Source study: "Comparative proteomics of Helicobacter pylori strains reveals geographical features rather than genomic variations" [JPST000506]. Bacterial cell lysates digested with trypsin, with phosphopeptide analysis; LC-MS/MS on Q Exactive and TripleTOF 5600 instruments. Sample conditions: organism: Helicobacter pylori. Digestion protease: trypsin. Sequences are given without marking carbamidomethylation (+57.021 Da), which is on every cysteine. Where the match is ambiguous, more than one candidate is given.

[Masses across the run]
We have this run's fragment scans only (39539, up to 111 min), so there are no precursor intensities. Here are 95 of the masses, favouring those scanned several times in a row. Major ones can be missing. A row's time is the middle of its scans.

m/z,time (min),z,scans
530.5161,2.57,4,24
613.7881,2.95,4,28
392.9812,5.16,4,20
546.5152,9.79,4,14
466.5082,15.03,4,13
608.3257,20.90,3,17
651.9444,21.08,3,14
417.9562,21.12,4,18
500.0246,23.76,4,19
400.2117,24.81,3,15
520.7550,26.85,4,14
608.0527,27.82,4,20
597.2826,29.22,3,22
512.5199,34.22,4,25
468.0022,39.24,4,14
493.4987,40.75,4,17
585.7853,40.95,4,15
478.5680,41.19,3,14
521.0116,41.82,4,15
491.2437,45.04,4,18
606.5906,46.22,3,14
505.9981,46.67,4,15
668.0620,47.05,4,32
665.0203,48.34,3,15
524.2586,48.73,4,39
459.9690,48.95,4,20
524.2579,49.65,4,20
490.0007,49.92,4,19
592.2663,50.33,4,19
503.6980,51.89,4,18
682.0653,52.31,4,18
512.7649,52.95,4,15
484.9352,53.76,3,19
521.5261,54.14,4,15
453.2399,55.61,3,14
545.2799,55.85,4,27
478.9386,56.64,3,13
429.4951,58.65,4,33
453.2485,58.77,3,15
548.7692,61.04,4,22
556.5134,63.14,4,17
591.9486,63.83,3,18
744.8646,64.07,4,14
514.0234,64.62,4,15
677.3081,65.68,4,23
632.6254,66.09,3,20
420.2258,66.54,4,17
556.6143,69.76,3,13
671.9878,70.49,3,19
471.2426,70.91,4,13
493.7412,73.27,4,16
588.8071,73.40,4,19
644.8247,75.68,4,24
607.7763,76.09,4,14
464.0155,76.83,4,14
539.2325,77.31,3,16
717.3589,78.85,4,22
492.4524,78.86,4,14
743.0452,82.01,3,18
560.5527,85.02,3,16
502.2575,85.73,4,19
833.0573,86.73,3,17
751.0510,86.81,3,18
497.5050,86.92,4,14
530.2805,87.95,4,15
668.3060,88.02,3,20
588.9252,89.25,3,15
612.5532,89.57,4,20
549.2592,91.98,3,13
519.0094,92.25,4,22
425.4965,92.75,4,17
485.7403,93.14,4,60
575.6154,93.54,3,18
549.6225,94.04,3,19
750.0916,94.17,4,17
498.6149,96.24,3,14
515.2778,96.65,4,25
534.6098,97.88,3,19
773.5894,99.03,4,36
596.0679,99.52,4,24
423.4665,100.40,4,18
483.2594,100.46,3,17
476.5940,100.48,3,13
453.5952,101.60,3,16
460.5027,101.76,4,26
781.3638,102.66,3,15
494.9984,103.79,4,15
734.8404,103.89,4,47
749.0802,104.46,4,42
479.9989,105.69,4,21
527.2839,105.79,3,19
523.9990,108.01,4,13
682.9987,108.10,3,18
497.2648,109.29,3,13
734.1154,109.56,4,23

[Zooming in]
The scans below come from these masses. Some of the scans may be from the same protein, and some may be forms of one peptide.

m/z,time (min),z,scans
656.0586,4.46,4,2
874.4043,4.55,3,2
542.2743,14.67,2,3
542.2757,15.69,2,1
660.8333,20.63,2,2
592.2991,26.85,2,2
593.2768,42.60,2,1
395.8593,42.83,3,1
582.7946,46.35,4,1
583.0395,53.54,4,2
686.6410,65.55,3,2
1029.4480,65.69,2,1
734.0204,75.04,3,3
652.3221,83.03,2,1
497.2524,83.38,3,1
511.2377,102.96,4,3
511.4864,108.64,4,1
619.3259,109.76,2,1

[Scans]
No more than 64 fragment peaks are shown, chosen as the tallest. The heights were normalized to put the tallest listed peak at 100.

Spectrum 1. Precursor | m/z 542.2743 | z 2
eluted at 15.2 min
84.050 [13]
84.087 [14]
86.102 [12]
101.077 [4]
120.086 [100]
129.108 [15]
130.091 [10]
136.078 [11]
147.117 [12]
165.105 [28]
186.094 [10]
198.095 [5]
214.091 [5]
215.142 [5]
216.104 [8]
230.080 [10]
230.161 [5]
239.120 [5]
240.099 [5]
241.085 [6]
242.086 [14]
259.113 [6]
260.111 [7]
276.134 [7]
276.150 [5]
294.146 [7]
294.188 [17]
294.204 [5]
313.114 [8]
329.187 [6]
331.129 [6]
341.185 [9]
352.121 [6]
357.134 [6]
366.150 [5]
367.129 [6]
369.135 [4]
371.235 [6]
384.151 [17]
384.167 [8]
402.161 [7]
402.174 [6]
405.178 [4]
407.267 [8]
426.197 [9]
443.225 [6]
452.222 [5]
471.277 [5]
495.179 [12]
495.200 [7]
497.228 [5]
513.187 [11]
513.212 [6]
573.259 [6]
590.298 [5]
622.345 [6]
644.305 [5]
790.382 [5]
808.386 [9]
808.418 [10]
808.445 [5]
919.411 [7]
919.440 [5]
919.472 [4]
Call: FQADNTLFK, probability 0.90
Source protein: Phosphoribosylamine--glycine ligase (purD, A0A7K1P0B8)
Interpreted peaks: y2+ 294.19 | y1+ 147.12 | y7+ 808.42 | y1-NH3+ 130.09 | y3+ 407.27 | b2+ 276.13 | b2-NH3+ 259.11 | y5+ 622.35 | b7+ 790.38 | b8-H2O+ 919.44

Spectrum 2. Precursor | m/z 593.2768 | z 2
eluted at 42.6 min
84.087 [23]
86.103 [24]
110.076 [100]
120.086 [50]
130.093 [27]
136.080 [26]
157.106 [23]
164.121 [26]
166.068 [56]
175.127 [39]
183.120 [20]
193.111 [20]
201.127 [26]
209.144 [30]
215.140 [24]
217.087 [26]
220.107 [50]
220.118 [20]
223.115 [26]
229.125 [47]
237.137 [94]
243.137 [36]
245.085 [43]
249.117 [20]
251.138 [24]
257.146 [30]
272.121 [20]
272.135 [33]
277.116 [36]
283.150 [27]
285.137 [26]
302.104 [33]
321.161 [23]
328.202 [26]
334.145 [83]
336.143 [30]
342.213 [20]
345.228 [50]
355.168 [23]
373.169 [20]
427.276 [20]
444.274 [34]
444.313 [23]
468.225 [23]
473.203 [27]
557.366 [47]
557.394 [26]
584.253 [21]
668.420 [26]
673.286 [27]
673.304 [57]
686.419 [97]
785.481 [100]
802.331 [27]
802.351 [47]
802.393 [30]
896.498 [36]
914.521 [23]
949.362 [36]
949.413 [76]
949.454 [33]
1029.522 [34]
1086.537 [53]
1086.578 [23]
Call: VHFEGMFYR, probability 0.90
Source protein: Phosphoribosylamine--glycine ligase (purD, A0A7K1P0B8)
Interpreted peaks: b2+ 237.14 | y7+ 949.41 | y5+ 673.30 | y6+ 802.35 | a2+ 209.14 | y2-NH3+ 321.16 | y1-H2O+ 157.11 | y3-NH3+ 468.23 | precursor-H2O++ 584.25

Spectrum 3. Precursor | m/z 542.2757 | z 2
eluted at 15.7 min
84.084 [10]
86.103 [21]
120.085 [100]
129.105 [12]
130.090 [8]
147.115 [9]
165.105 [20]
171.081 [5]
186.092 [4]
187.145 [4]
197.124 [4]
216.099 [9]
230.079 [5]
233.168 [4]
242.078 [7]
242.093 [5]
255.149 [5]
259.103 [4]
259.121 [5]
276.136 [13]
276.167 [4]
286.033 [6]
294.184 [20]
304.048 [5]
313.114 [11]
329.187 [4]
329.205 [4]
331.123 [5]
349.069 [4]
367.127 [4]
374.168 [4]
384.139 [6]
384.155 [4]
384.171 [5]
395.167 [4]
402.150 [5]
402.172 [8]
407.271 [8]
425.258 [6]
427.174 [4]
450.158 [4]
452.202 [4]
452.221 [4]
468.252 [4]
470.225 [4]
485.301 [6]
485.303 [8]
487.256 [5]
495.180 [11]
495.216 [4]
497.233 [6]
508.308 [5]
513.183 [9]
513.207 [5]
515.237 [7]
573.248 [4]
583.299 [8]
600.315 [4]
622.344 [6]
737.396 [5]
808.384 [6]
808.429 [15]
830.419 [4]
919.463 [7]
Same precursor as scan 1. The peaks in common include that scan's b2+, y1+, y2+, y3+, y5+ and y7+.
Call: FQADNTLFK, probability 0.99
Source protein: Phosphoribosylamine--glycine ligase (purD, A0A7K1P0B8)
Interpreted peaks: a1+ 120.09 | y2+ 294.18 | y7+ 808.43 | b2+ 276.14 | y1-H2O+ 129.11 | int(DNT-H2O) 313.11 | immonium K-NH3 84.08 | y1+ 147.12 | y3+ 407.27 | y1-NH3+ 130.09 | int(ADNT) 402.17 | b8-H2O+ 919.46 | y5+ 622.34 | int(DNT) 331.12 | y6+ 737.40 | y4+ 508.31 | b2-NH3+ 259.10 | int(NTL) 329.19

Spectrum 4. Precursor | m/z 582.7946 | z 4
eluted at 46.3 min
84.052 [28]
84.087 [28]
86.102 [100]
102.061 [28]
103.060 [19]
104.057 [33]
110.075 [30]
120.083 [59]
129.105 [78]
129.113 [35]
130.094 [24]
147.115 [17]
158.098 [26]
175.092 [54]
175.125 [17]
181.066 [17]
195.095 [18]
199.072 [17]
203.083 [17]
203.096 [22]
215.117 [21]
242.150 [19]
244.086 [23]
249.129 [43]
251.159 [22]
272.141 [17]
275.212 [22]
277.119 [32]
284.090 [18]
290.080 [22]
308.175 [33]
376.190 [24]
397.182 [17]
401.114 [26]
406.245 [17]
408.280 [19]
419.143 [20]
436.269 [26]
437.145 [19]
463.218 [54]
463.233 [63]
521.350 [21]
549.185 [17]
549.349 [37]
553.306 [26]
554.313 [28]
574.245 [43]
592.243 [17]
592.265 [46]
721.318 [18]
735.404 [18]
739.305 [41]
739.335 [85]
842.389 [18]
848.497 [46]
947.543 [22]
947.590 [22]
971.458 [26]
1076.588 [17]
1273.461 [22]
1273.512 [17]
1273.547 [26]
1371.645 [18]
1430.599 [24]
Call: KGHLILGEVEQDNGVFESSGGR, probability 0.90
Source protein: Phosphoribosylamine--glycine ligase (purD, A0A7K1P0B8)
Interpreted peaks: y7+ 739.34 | y5+ 463.23 | immonium F 120.08 | int(VFES) 463.22 | b8+ 848.50 | y6+ 592.27 | y6-H2O+ 574.25 | b5+ 549.35 | immonium R 129.11 | int(GHL) 308.18 | y1-NH3+ 158.10 | b4+ 436.27 | y4+ 376.19 | b9+ 947.59 | a5+ 521.35 | y2-NH3+ 215.12 | y7-H2O+ 721.32 | b10+ 1076.59 | y3-NH3+ 272.14 | y1+ 175.13

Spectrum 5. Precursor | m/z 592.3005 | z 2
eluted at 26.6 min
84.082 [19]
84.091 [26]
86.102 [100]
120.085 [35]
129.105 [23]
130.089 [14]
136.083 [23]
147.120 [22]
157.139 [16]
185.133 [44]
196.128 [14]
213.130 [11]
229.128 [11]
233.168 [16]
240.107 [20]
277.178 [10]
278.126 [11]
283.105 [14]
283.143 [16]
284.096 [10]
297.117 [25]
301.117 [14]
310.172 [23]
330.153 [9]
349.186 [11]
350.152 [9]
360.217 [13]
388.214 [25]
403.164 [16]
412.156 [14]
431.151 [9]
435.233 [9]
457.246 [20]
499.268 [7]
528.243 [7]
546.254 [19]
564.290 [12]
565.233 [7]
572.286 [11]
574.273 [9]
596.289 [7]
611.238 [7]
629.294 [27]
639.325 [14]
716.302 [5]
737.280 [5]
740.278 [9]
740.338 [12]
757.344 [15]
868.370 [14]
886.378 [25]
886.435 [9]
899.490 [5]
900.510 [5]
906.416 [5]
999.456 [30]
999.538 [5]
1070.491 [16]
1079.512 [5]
Call: IALEQGDFYK, probability 0.99
Source protein: M23 family metallopeptidase (HGK51_02005, A0ABD7CCB7)
Interpreted peaks: b2+ 185.13 | y8+ 999.46 | y5+ 629.29 | y7+ 886.38 | y2+ 310.17 | y3+ 457.25 | immonium K-NH3 84.08 | a2+ 157.14 | y9+ 1070.49 | y6+ 757.34 | y1-NH3+ 130.09 | y7-H2O+ 868.37 | y6-NH3+ 740.34 | y4+ 572.29

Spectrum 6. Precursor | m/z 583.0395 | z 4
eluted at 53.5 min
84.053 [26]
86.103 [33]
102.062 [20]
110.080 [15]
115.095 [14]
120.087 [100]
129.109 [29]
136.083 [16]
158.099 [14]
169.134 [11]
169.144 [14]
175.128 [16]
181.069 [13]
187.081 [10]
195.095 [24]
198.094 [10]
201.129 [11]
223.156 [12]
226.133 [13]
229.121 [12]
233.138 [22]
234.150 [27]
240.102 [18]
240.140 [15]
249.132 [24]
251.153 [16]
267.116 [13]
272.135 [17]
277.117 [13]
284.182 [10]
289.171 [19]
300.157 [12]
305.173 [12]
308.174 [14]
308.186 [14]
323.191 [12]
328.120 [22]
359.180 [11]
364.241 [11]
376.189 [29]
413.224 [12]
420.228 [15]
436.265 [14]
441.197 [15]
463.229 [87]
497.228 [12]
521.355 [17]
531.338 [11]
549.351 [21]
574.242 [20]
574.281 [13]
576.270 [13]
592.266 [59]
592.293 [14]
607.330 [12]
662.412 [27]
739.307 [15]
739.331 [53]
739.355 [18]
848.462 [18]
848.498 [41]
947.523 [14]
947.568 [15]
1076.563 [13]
Relative to scan 4, this peptide measures about 0.98 Da heavier. Shared peaks include that scan's b4+, b5+, b8+, b9+, y4+, y5+, y6+ and y7+.
Call: KGHLILGEVEQDN[Deamidated]GVFESSGGR, probability 0.65 / KGHLILGEVEQDNGVFESSGGR with an M+1 precursor, probability 0.30 / KGHLILGEVEQ[Deamidated]DNGVFESSGGR, probability 0.05
Source protein: Phosphoribosylamine--glycine ligase (purD, A0A7K1P0B8)
Interpreted peaks for the first candidate: y5+ 463.23 | y6+ 592.27 | y7+ 739.33 | b8+ 848.50 | y4+ 376.19 | b6+ 662.41 | b5+ 549.35 | y6-H2O+ 574.24 | y3+ 289.17 | a5+ 521.36 | y3-NH3+ 272.14 | b9+ 947.57 | int(GHL) 308.17 | y1-NH3+ 158.10 | b4+ 436.27 | b3+ 323.19 | b3-H2O+ 305.17 | y10-NH3++ 497.23 | int(LGE) 300.16 | b5-H2O+ 531.34 | y4-NH3+ 359.18

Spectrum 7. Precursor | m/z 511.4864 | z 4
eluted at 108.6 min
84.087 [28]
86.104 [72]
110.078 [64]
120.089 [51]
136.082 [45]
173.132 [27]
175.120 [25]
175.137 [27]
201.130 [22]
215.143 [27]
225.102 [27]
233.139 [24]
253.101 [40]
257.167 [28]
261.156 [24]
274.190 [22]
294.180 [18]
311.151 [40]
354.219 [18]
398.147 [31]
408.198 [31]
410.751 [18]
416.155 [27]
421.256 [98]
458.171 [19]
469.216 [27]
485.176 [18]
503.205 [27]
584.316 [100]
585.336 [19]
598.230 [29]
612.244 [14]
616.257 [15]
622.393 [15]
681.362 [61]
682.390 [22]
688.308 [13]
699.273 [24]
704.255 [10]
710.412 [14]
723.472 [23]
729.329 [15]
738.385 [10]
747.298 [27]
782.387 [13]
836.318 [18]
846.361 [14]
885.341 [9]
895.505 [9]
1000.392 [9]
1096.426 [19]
Call: YDHSLMHNDFTPYFVR with an M+1 precursor, probability 0.90 / YDHSLMHN[Deamidated]DFTPYFVR, probability 0.05
Source protein: a variant or close relative of Peptidoglycan deacetylase (pgdA, O25080)
Interpreted peaks for the first candidate: y4+ 584.32 | y3+ 421.26 | y5+ 681.36 | b3-H2O+ 398.15 | y2-NH3+ 257.17 | b3+ 416.16 | int(HSLM) 469.22 | b4+ 503.21 | b6+ 747.30 | y1+ 175.12 | y2+ 274.19 | b9-NH3+ 1096.43 | b4-H2O+ 485.18 | b6-H2O+ 729.33 | b5+ 616.26

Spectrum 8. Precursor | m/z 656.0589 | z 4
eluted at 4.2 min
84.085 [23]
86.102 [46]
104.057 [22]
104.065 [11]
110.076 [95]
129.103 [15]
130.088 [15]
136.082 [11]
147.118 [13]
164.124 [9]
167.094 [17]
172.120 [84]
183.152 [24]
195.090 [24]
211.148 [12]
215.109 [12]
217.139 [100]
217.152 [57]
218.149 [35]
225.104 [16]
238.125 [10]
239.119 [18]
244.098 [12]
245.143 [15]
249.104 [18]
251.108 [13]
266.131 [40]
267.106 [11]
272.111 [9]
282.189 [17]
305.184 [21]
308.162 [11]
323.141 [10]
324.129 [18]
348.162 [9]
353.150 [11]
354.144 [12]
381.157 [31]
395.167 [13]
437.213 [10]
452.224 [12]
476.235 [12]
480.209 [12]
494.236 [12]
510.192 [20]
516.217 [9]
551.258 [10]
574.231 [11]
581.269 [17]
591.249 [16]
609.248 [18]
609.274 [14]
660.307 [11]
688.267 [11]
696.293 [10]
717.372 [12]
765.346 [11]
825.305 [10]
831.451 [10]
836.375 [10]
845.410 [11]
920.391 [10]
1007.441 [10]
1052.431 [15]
Call: MIVDAGHEVGAHGYSHENPIAMSAK, probability 0.90
Source protein: a variant or close relative of Peptidoglycan deacetylase (pgdA, O25080)
Interpreted peaks: a2+ 217.14 | y2+ 218.15 | a1+ 104.06 | y3+ 305.18 | y1-H2O+ 129.10 | y1-NH3+ 130.09 | b12++ 609.27 | y1+ 147.12 | y7+ 717.37 | y8+ 831.45

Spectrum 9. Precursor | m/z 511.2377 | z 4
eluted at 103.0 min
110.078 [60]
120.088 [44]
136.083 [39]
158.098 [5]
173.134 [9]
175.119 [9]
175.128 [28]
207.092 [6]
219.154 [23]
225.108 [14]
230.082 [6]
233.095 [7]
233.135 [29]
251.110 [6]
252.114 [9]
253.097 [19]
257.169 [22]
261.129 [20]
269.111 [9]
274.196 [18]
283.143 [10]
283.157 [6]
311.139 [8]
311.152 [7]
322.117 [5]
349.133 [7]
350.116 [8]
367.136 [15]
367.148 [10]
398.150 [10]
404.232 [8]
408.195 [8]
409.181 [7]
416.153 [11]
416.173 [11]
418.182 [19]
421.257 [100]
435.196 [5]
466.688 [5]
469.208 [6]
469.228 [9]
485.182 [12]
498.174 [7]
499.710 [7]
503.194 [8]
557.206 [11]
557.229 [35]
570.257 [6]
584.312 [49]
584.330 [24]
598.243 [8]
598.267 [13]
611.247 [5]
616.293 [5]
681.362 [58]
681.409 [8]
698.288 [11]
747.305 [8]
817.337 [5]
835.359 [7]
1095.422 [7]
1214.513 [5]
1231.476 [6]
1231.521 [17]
Call: YDHSLMHNDFTPYFVR, probability 0.99
Source protein: a variant or close relative of Peptidoglycan deacetylase (pgdA, O25080)
Interpreted peaks: y3+ 421.26 | y5+ 681.36 | y4+ 584.31 | b9++ 557.23 | y2-NH3+ 257.17 | y2+ 274.20 | int(HND) 367.14 | b5-H2O+ 598.27 | b4-H2O+ 485.18 | b3+ 416.15 | b3-H2O+ 398.15 | y1+ 175.12 | int(HSLM) 469.23 | y3-NH3+ 404.23 | b6+ 747.31 | int(PYF) 408.20 | b4+ 503.19 | b9-H2O+ 1095.42 | int(MHND) 498.17 | b8++ 499.71 | a2+ 251.11 | y1-NH3+ 158.10 | b5+ 616.29

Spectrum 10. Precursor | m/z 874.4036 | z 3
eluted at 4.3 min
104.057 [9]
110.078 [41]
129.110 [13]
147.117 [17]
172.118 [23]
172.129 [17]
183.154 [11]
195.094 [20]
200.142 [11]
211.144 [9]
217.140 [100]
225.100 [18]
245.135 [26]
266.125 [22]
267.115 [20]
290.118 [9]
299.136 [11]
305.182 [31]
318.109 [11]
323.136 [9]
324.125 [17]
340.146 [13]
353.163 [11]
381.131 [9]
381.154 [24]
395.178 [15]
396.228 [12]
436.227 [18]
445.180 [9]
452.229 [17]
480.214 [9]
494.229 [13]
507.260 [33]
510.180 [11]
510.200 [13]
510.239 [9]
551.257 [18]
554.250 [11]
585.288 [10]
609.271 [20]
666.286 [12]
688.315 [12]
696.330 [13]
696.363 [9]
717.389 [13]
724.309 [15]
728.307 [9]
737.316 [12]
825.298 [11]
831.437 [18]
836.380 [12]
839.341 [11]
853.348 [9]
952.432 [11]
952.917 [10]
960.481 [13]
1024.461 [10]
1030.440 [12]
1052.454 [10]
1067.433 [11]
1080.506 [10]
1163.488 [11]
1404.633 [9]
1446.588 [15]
The same neutral mass as scan 8, at another charge and at about the same time. Shared peaks include scan 8's b12++, y1+, y3+, y7+ and y8+.
Call: MIVDAGHEVGAHGYSHENPIAMSAK, probability 0.90
Source protein: a variant or close relative of Peptidoglycan deacetylase (pgdA, O25080)
Interpreted peaks: a2+ 217.14 | y5+ 507.26 | y3+ 305.18 | b2+ 245.14 | int(HEN) 381.15 | int(AGH) 266.13 | b12++ 609.27 | y4+ 436.23 | y8+ 831.44 | int(GHE) 324.13 | y1+ 147.12 | y7+ 717.39 | y9+ 960.48 | int(NPIA) 396.23 | y2-H2O+ 200.14 | b9+ 952.43 | b18++ 952.92 | b11+ 1080.51 | int(HGYS) 445.18 | y13+ 1404.63 | int(AMS) 290.12

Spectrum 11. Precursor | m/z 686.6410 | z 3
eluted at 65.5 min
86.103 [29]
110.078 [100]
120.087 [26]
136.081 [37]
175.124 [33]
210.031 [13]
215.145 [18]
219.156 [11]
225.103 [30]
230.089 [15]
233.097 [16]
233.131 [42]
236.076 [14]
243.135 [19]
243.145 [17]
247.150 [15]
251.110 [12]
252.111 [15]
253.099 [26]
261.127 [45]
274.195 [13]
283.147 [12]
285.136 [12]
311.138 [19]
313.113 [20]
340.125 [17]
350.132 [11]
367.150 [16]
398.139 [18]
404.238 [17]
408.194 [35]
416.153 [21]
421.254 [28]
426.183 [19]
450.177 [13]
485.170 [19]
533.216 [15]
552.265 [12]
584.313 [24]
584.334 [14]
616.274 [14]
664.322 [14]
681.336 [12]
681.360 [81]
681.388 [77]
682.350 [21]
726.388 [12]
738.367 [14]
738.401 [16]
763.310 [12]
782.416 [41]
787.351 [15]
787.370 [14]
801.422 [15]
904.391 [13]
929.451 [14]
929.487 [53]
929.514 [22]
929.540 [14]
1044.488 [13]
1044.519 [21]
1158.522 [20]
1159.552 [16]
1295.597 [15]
Compared with scan 9, the neutral mass is about 15.98 Da heavier. The peaks in common include scan 9's b3+, y1+, y2+, y3+, y4+ and y5+.
Call: YDHSLM[Oxidation]HNDFTPYFVR, probability 0.99
Source protein: a variant or close relative of Peptidoglycan deacetylase (pgdA, O25080)
Interpreted peaks: y5+ 681.36 | y7+ 929.49 | y6+ 782.42 | a1+ 136.08 | int(PYF) 408.19 | y1+ 175.12 | y3+ 421.25 | y4+ 584.31 | b3+ 416.15 | y8+ 1044.52 | y9+ 1158.52 | b4-H2O+ 485.17 | b3-H2O+ 398.14 | int(DHS) 340.13 | y3-NH3+ 404.24 | y10+ 1295.60 | b5+ 616.27 | y5-NH3+ 664.32 | y2+ 274.20 | b6+ 763.31 | a2+ 251.11

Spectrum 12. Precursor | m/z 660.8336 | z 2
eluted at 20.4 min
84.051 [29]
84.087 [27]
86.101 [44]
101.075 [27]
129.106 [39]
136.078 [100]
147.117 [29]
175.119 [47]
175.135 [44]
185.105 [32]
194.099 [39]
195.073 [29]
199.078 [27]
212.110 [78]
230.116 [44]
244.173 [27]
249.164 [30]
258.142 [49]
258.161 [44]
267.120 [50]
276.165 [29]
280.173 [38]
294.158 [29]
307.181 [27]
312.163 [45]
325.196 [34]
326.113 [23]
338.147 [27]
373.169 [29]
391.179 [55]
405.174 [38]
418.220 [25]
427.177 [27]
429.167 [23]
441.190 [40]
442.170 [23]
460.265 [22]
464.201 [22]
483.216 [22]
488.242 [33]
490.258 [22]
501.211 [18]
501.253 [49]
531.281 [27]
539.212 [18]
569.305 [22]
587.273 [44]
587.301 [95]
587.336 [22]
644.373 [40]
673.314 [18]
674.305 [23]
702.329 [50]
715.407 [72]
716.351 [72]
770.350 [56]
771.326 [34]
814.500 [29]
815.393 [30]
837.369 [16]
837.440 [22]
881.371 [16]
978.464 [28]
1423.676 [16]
Call: QTLYIDPVDEK, probability 0.99
Source protein: Phosphoribosylamine--glycine ligase (purD, A0A7K1P0B8)
Interpreted peaks: immonium Y 136.08 | y5+ 587.30 | b2-H2O+ 212.11 | b6-H2O+ 716.35 | y3+ 391.18 | y6+ 702.33 | y2-H2O+ 258.14 | b2+ 230.12 | b3-H2O+ 325.20 | b4-H2O+ 488.24 | y7+ 815.39 | y5++ 294.16 | y1+ 147.12 | y2+ 276.17 | y3-H2O+ 373.17 | y8+ 978.46 | y4+ 490.26 | y5-H2O+ 569.31

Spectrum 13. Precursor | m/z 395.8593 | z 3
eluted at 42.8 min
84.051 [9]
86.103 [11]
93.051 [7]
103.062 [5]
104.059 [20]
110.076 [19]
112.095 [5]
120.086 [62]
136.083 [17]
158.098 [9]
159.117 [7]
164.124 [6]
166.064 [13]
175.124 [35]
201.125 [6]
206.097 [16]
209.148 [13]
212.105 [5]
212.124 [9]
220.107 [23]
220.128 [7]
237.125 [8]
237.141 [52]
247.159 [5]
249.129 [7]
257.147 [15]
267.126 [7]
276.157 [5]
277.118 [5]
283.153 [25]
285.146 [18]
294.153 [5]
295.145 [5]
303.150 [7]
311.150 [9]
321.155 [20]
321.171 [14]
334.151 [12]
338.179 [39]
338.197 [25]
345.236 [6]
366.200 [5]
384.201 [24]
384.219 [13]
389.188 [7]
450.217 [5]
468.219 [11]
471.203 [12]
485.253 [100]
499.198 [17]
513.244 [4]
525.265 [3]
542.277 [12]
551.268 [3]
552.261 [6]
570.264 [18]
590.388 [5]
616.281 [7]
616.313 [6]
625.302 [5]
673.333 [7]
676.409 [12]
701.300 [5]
Call: VHFEGMFYR, probability 0.99
Source protein: Phosphoribosylamine--glycine ligase (purD, A0A7K1P0B8)
Interpreted peaks: y3+ 485.25 | b2+ 237.14 | y2+ 338.18 | y1+ 175.12 | b3+ 384.20 | y2-NH3+ 321.16 | b5+ 570.26 | int(GMFY) 499.20 | a5+ 542.28 | int(HFEG) 471.20 | y3-NH3+ 468.22 | y1-NH3+ 158.10 | y4+ 616.28 | y5+ 673.33 | b5-H2O+ 552.26 | b3-H2O+ 366.20 | b6+ 701.30 | b4+ 513.24

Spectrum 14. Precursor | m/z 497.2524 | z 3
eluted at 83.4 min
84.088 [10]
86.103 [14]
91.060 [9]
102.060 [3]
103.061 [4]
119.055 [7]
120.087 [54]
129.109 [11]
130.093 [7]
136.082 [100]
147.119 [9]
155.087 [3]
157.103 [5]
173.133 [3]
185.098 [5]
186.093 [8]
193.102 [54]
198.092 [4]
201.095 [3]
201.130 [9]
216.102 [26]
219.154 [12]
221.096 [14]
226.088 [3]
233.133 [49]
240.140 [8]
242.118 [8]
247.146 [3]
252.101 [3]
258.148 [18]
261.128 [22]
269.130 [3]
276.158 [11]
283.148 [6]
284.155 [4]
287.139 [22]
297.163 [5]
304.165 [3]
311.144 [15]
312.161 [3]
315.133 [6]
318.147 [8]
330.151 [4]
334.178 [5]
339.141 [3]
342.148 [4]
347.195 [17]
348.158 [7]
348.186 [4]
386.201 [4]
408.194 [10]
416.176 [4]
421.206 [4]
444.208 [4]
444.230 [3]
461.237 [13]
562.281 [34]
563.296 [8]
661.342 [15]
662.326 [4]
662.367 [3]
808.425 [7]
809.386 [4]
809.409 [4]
Call: GYLSPYFVTNAEK with an M+1 precursor, probability 0.90
Source protein: Chaperonin GroEL (groEL, P42383)
Interpreted peaks: a2+ 193.10 | y5+ 562.28 | int(TNA) 287.14 | y2-H2O+ 258.15 | y3+ 347.20 | y6+ 661.34 | b2+ 221.10 | y4+ 461.24 | y2+ 276.16 | int(PYF) 408.19 | y1+ 147.12 | y7+ 808.43 | int(SPY) 348.16 | int(NAE) 315.13 | b3+ 334.18 | int(TNAE) 416.18 | int(VTNA) 386.20 | b4+ 421.21 | int(SPY-H2O) 330.15 | y4-NH3+ 444.21 | int(TNA-H2O) 269.13

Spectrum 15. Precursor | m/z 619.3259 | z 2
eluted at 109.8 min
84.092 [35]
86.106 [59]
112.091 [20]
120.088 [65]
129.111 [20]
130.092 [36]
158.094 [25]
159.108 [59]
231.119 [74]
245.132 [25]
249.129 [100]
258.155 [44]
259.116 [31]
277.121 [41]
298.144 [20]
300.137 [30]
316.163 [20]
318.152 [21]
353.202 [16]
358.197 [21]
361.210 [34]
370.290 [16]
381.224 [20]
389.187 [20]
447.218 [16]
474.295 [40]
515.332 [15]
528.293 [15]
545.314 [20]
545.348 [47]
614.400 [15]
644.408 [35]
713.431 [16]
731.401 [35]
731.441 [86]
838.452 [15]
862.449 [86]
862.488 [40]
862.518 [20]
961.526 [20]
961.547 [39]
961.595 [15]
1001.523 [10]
Call: EFVMSVALVSR, probability 0.99
Source protein: Phosphoribosylamine--glycine ligase (purD, A0A7K1P0B8)
Interpreted peaks: a2+ 249.13 | y7+ 731.44 | y5+ 545.35 | b2+ 277.12 | y4+ 474.30 | y8+ 862.49 | y9+ 961.55 | y6+ 644.41 | y3+ 361.21 | b2-H2O+ 259.12 | int(VMS-H2O) 300.14 | y1-NH3+ 158.09 | y2-NH3+ 245.13 | int(VMS) 318.15 | immonium R 129.11 | int(MSVA) 389.19 | y7-H2O+ 713.43

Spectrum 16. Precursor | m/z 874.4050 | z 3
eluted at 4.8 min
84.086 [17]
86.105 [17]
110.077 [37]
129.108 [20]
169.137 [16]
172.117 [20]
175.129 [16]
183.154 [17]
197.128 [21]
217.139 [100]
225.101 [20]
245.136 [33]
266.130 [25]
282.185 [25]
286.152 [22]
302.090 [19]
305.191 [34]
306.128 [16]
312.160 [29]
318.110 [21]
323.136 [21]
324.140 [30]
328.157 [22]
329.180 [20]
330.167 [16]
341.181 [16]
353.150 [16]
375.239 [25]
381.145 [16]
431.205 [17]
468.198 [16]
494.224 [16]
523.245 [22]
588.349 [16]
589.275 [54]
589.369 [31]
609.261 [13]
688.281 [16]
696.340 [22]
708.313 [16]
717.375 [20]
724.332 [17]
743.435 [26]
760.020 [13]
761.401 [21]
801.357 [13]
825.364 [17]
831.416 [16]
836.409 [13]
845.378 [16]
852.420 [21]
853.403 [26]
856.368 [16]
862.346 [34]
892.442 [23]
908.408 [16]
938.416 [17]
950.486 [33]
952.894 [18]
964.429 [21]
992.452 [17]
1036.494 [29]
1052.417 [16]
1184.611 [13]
Call: MIVDAGHEVGAHGYSHENPIAMSAK, probability 0.90
Source protein: a variant or close relative of Peptidoglycan deacetylase (pgdA, O25080)
Interpreted peaks: a2+ 217.14 | y3+ 305.19 | b2+ 245.14 | b8+ 853.40 | int(PIA) 282.19 | a7+ 696.34 | y7+ 717.38 | b18++ 952.89 | b19-H2O++ 992.45 | b7+ 724.33 | int(HEN) 381.15 | y8+ 831.42 | y11+ 1184.61 | y22+++ 760.02

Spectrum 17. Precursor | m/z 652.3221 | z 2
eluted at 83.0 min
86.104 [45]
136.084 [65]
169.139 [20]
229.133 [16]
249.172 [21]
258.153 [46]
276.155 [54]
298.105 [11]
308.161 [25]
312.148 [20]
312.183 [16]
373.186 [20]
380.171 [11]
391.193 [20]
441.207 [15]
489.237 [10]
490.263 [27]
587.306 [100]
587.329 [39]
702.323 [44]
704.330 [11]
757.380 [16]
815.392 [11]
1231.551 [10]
Against scan 12, the neutral mass is about 17.02 Da lighter. The peaks in common include scan 12's y4+, y5+, y6+ and y7+.
Call: [Gln->pyro-Glu]-QTLYIDPVDEK, probability 0.99
Source protein: Phosphoribosylamine--glycine ligase (purD, A0A7K1P0B8)
Interpreted peaks: y5+ 587.31 | y2+ 276.16 | y2-H2O+ 258.15 | y6+ 702.32 | y4+ 490.26 | b3-H2O+ 308.16 | y3-H2O+ 373.19 | y3+ 391.19 | y7+ 815.39 | b4+ 489.24

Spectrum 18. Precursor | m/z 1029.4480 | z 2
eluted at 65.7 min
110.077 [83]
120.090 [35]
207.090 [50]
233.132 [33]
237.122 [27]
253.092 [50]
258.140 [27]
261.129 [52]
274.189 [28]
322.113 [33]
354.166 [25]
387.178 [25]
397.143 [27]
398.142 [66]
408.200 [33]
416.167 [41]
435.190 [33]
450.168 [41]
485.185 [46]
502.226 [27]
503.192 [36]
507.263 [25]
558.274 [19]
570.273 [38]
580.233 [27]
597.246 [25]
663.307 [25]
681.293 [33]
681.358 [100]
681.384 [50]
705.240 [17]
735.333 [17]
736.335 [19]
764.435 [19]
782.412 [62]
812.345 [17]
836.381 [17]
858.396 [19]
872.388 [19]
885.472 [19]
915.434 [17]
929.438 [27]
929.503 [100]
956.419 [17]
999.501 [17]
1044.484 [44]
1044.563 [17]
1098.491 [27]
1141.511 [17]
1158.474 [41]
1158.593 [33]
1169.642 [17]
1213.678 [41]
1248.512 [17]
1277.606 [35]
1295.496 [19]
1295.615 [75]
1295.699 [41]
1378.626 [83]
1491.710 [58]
Same neutral mass as scan 11, at another charge and at about the same time. The peaks in common include that scan's y2+, y6+, y7+ and y10+.
Call: YDHSLM[Oxidation]HNDFTPYFVR, probability 0.99
Source protein: a variant or close relative of Peptidoglycan deacetylase (pgdA, O25080)
Interpreted peaks: y7+ 929.50 | y10+ 1295.62 | b3-H2O+ 398.14 | y6+ 782.41 | y5+ 681.38 | b4-H2O+ 485.19 | y8+ 1044.48 | b3+ 416.17 | b4+ 503.19 | y10-H2O+ 1277.61 | int(PYF) 408.20 | y9+ 1158.59 | y2+ 274.19 | int(PYFV) 507.26 | y6-H2O+ 764.44 | b7-CH4SO+ 836.38 | y9-NH3+ 1141.51

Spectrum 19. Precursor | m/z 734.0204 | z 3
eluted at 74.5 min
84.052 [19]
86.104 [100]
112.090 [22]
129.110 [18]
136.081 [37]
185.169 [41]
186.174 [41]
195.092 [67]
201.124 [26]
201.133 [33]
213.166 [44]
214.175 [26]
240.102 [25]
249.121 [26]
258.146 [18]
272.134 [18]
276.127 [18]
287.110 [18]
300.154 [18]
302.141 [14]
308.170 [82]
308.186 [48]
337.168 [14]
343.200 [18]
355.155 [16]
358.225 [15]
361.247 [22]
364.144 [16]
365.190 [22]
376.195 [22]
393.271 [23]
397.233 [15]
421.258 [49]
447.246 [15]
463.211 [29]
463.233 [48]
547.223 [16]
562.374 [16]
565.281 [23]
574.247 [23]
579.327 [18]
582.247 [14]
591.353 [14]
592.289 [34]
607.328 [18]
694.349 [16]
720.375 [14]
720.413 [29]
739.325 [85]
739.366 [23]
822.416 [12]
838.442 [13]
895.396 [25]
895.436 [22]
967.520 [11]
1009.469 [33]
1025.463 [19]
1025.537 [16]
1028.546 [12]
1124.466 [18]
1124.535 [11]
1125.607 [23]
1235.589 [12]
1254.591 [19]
Compared with scan 4, the neutral mass is about 128.11 Da lighter. Shared peaks include scan 4's y4+, y5+ and y7+.
Call: GHLILGEVEQDNGVFESSGGR, probability 0.99
Source protein: Phosphoribosylamine--glycine ligase (purD, A0A7K1P0B8)
Interpreted peaks: y7+ 739.33 | b3+ 308.17 | b2+ 195.09 | b4+ 421.26 | y5+ 463.23 | y6+ 592.29 | y10+ 1009.47 | b7+ 720.41 | y6-H2O+ 574.25 | y4+ 376.20 | immonium R-NH3 112.09 | y9+ 895.44 | y3-NH3+ 272.13 | int(LGE) 300.15 | y11+ 1124.47 | b6+ 591.35

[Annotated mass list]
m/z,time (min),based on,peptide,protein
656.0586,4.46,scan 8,MIVDAGHEVGAHGYSHENPIAMSAK,a variant or close relative of pgdA
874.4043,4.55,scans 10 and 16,MIVDAGHEVGAHGYSHENPIAMSAK,a variant or close relative of pgdA
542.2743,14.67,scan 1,FQADNTLFK,purD
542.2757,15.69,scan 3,FQADNTLFK,purD
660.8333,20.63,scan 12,QTLYIDPVDEK,purD
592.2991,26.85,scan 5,IALEQGDFYK,M23 family metallopeptidase (A0ABD7CCB7)
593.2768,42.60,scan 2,VHFEGMFYR,purD
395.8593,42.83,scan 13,VHFEGMFYR,purD
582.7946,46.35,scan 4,KGHLILGEVEQDNGVFESSGGR,purD
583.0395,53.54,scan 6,KGHLILGEVEQDN[Deamidated]GVFESSGGR (modification uncertain),purD
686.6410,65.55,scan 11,YDHSLM[Oxidation]HNDFTPYFVR,a variant or close relative of pgdA
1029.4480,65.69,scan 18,YDHSLM[Oxidation]HNDFTPYFVR,a variant or close relative of pgdA
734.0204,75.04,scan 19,GHLILGEVEQDNGVFESSGGR,purD
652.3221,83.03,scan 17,[Gln->pyro-Glu]-QTLYIDPVDEK,purD
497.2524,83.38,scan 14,GYLSPYFVTNAEK with an M+1 precursor,groEL
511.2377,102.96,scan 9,YDHSLMHNDFTPYFVR,a variant or close relative of pgdA
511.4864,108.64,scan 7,YDHSLMHNDFTPYFVR with an M+1 precursor,a variant or close relative of pgdA
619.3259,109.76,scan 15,EFVMSVALVSR,purD

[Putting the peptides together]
- Scans 1, 2, 3, 4, 6, 12, 13, 15, 17 and 19: 6 peptides of Phosphoribosylamine--glycine ligase (purD, A0A7K1P0B8). These scans cover residues 252-260, 325-335, 345-377 and 402-410 of its 424 residues.
- Scans 7, 8, 9, 10, 11, 16 and 18: 2 peptides of Peptidoglycan deacetylase (pgdA, O25080) or of its close relatives.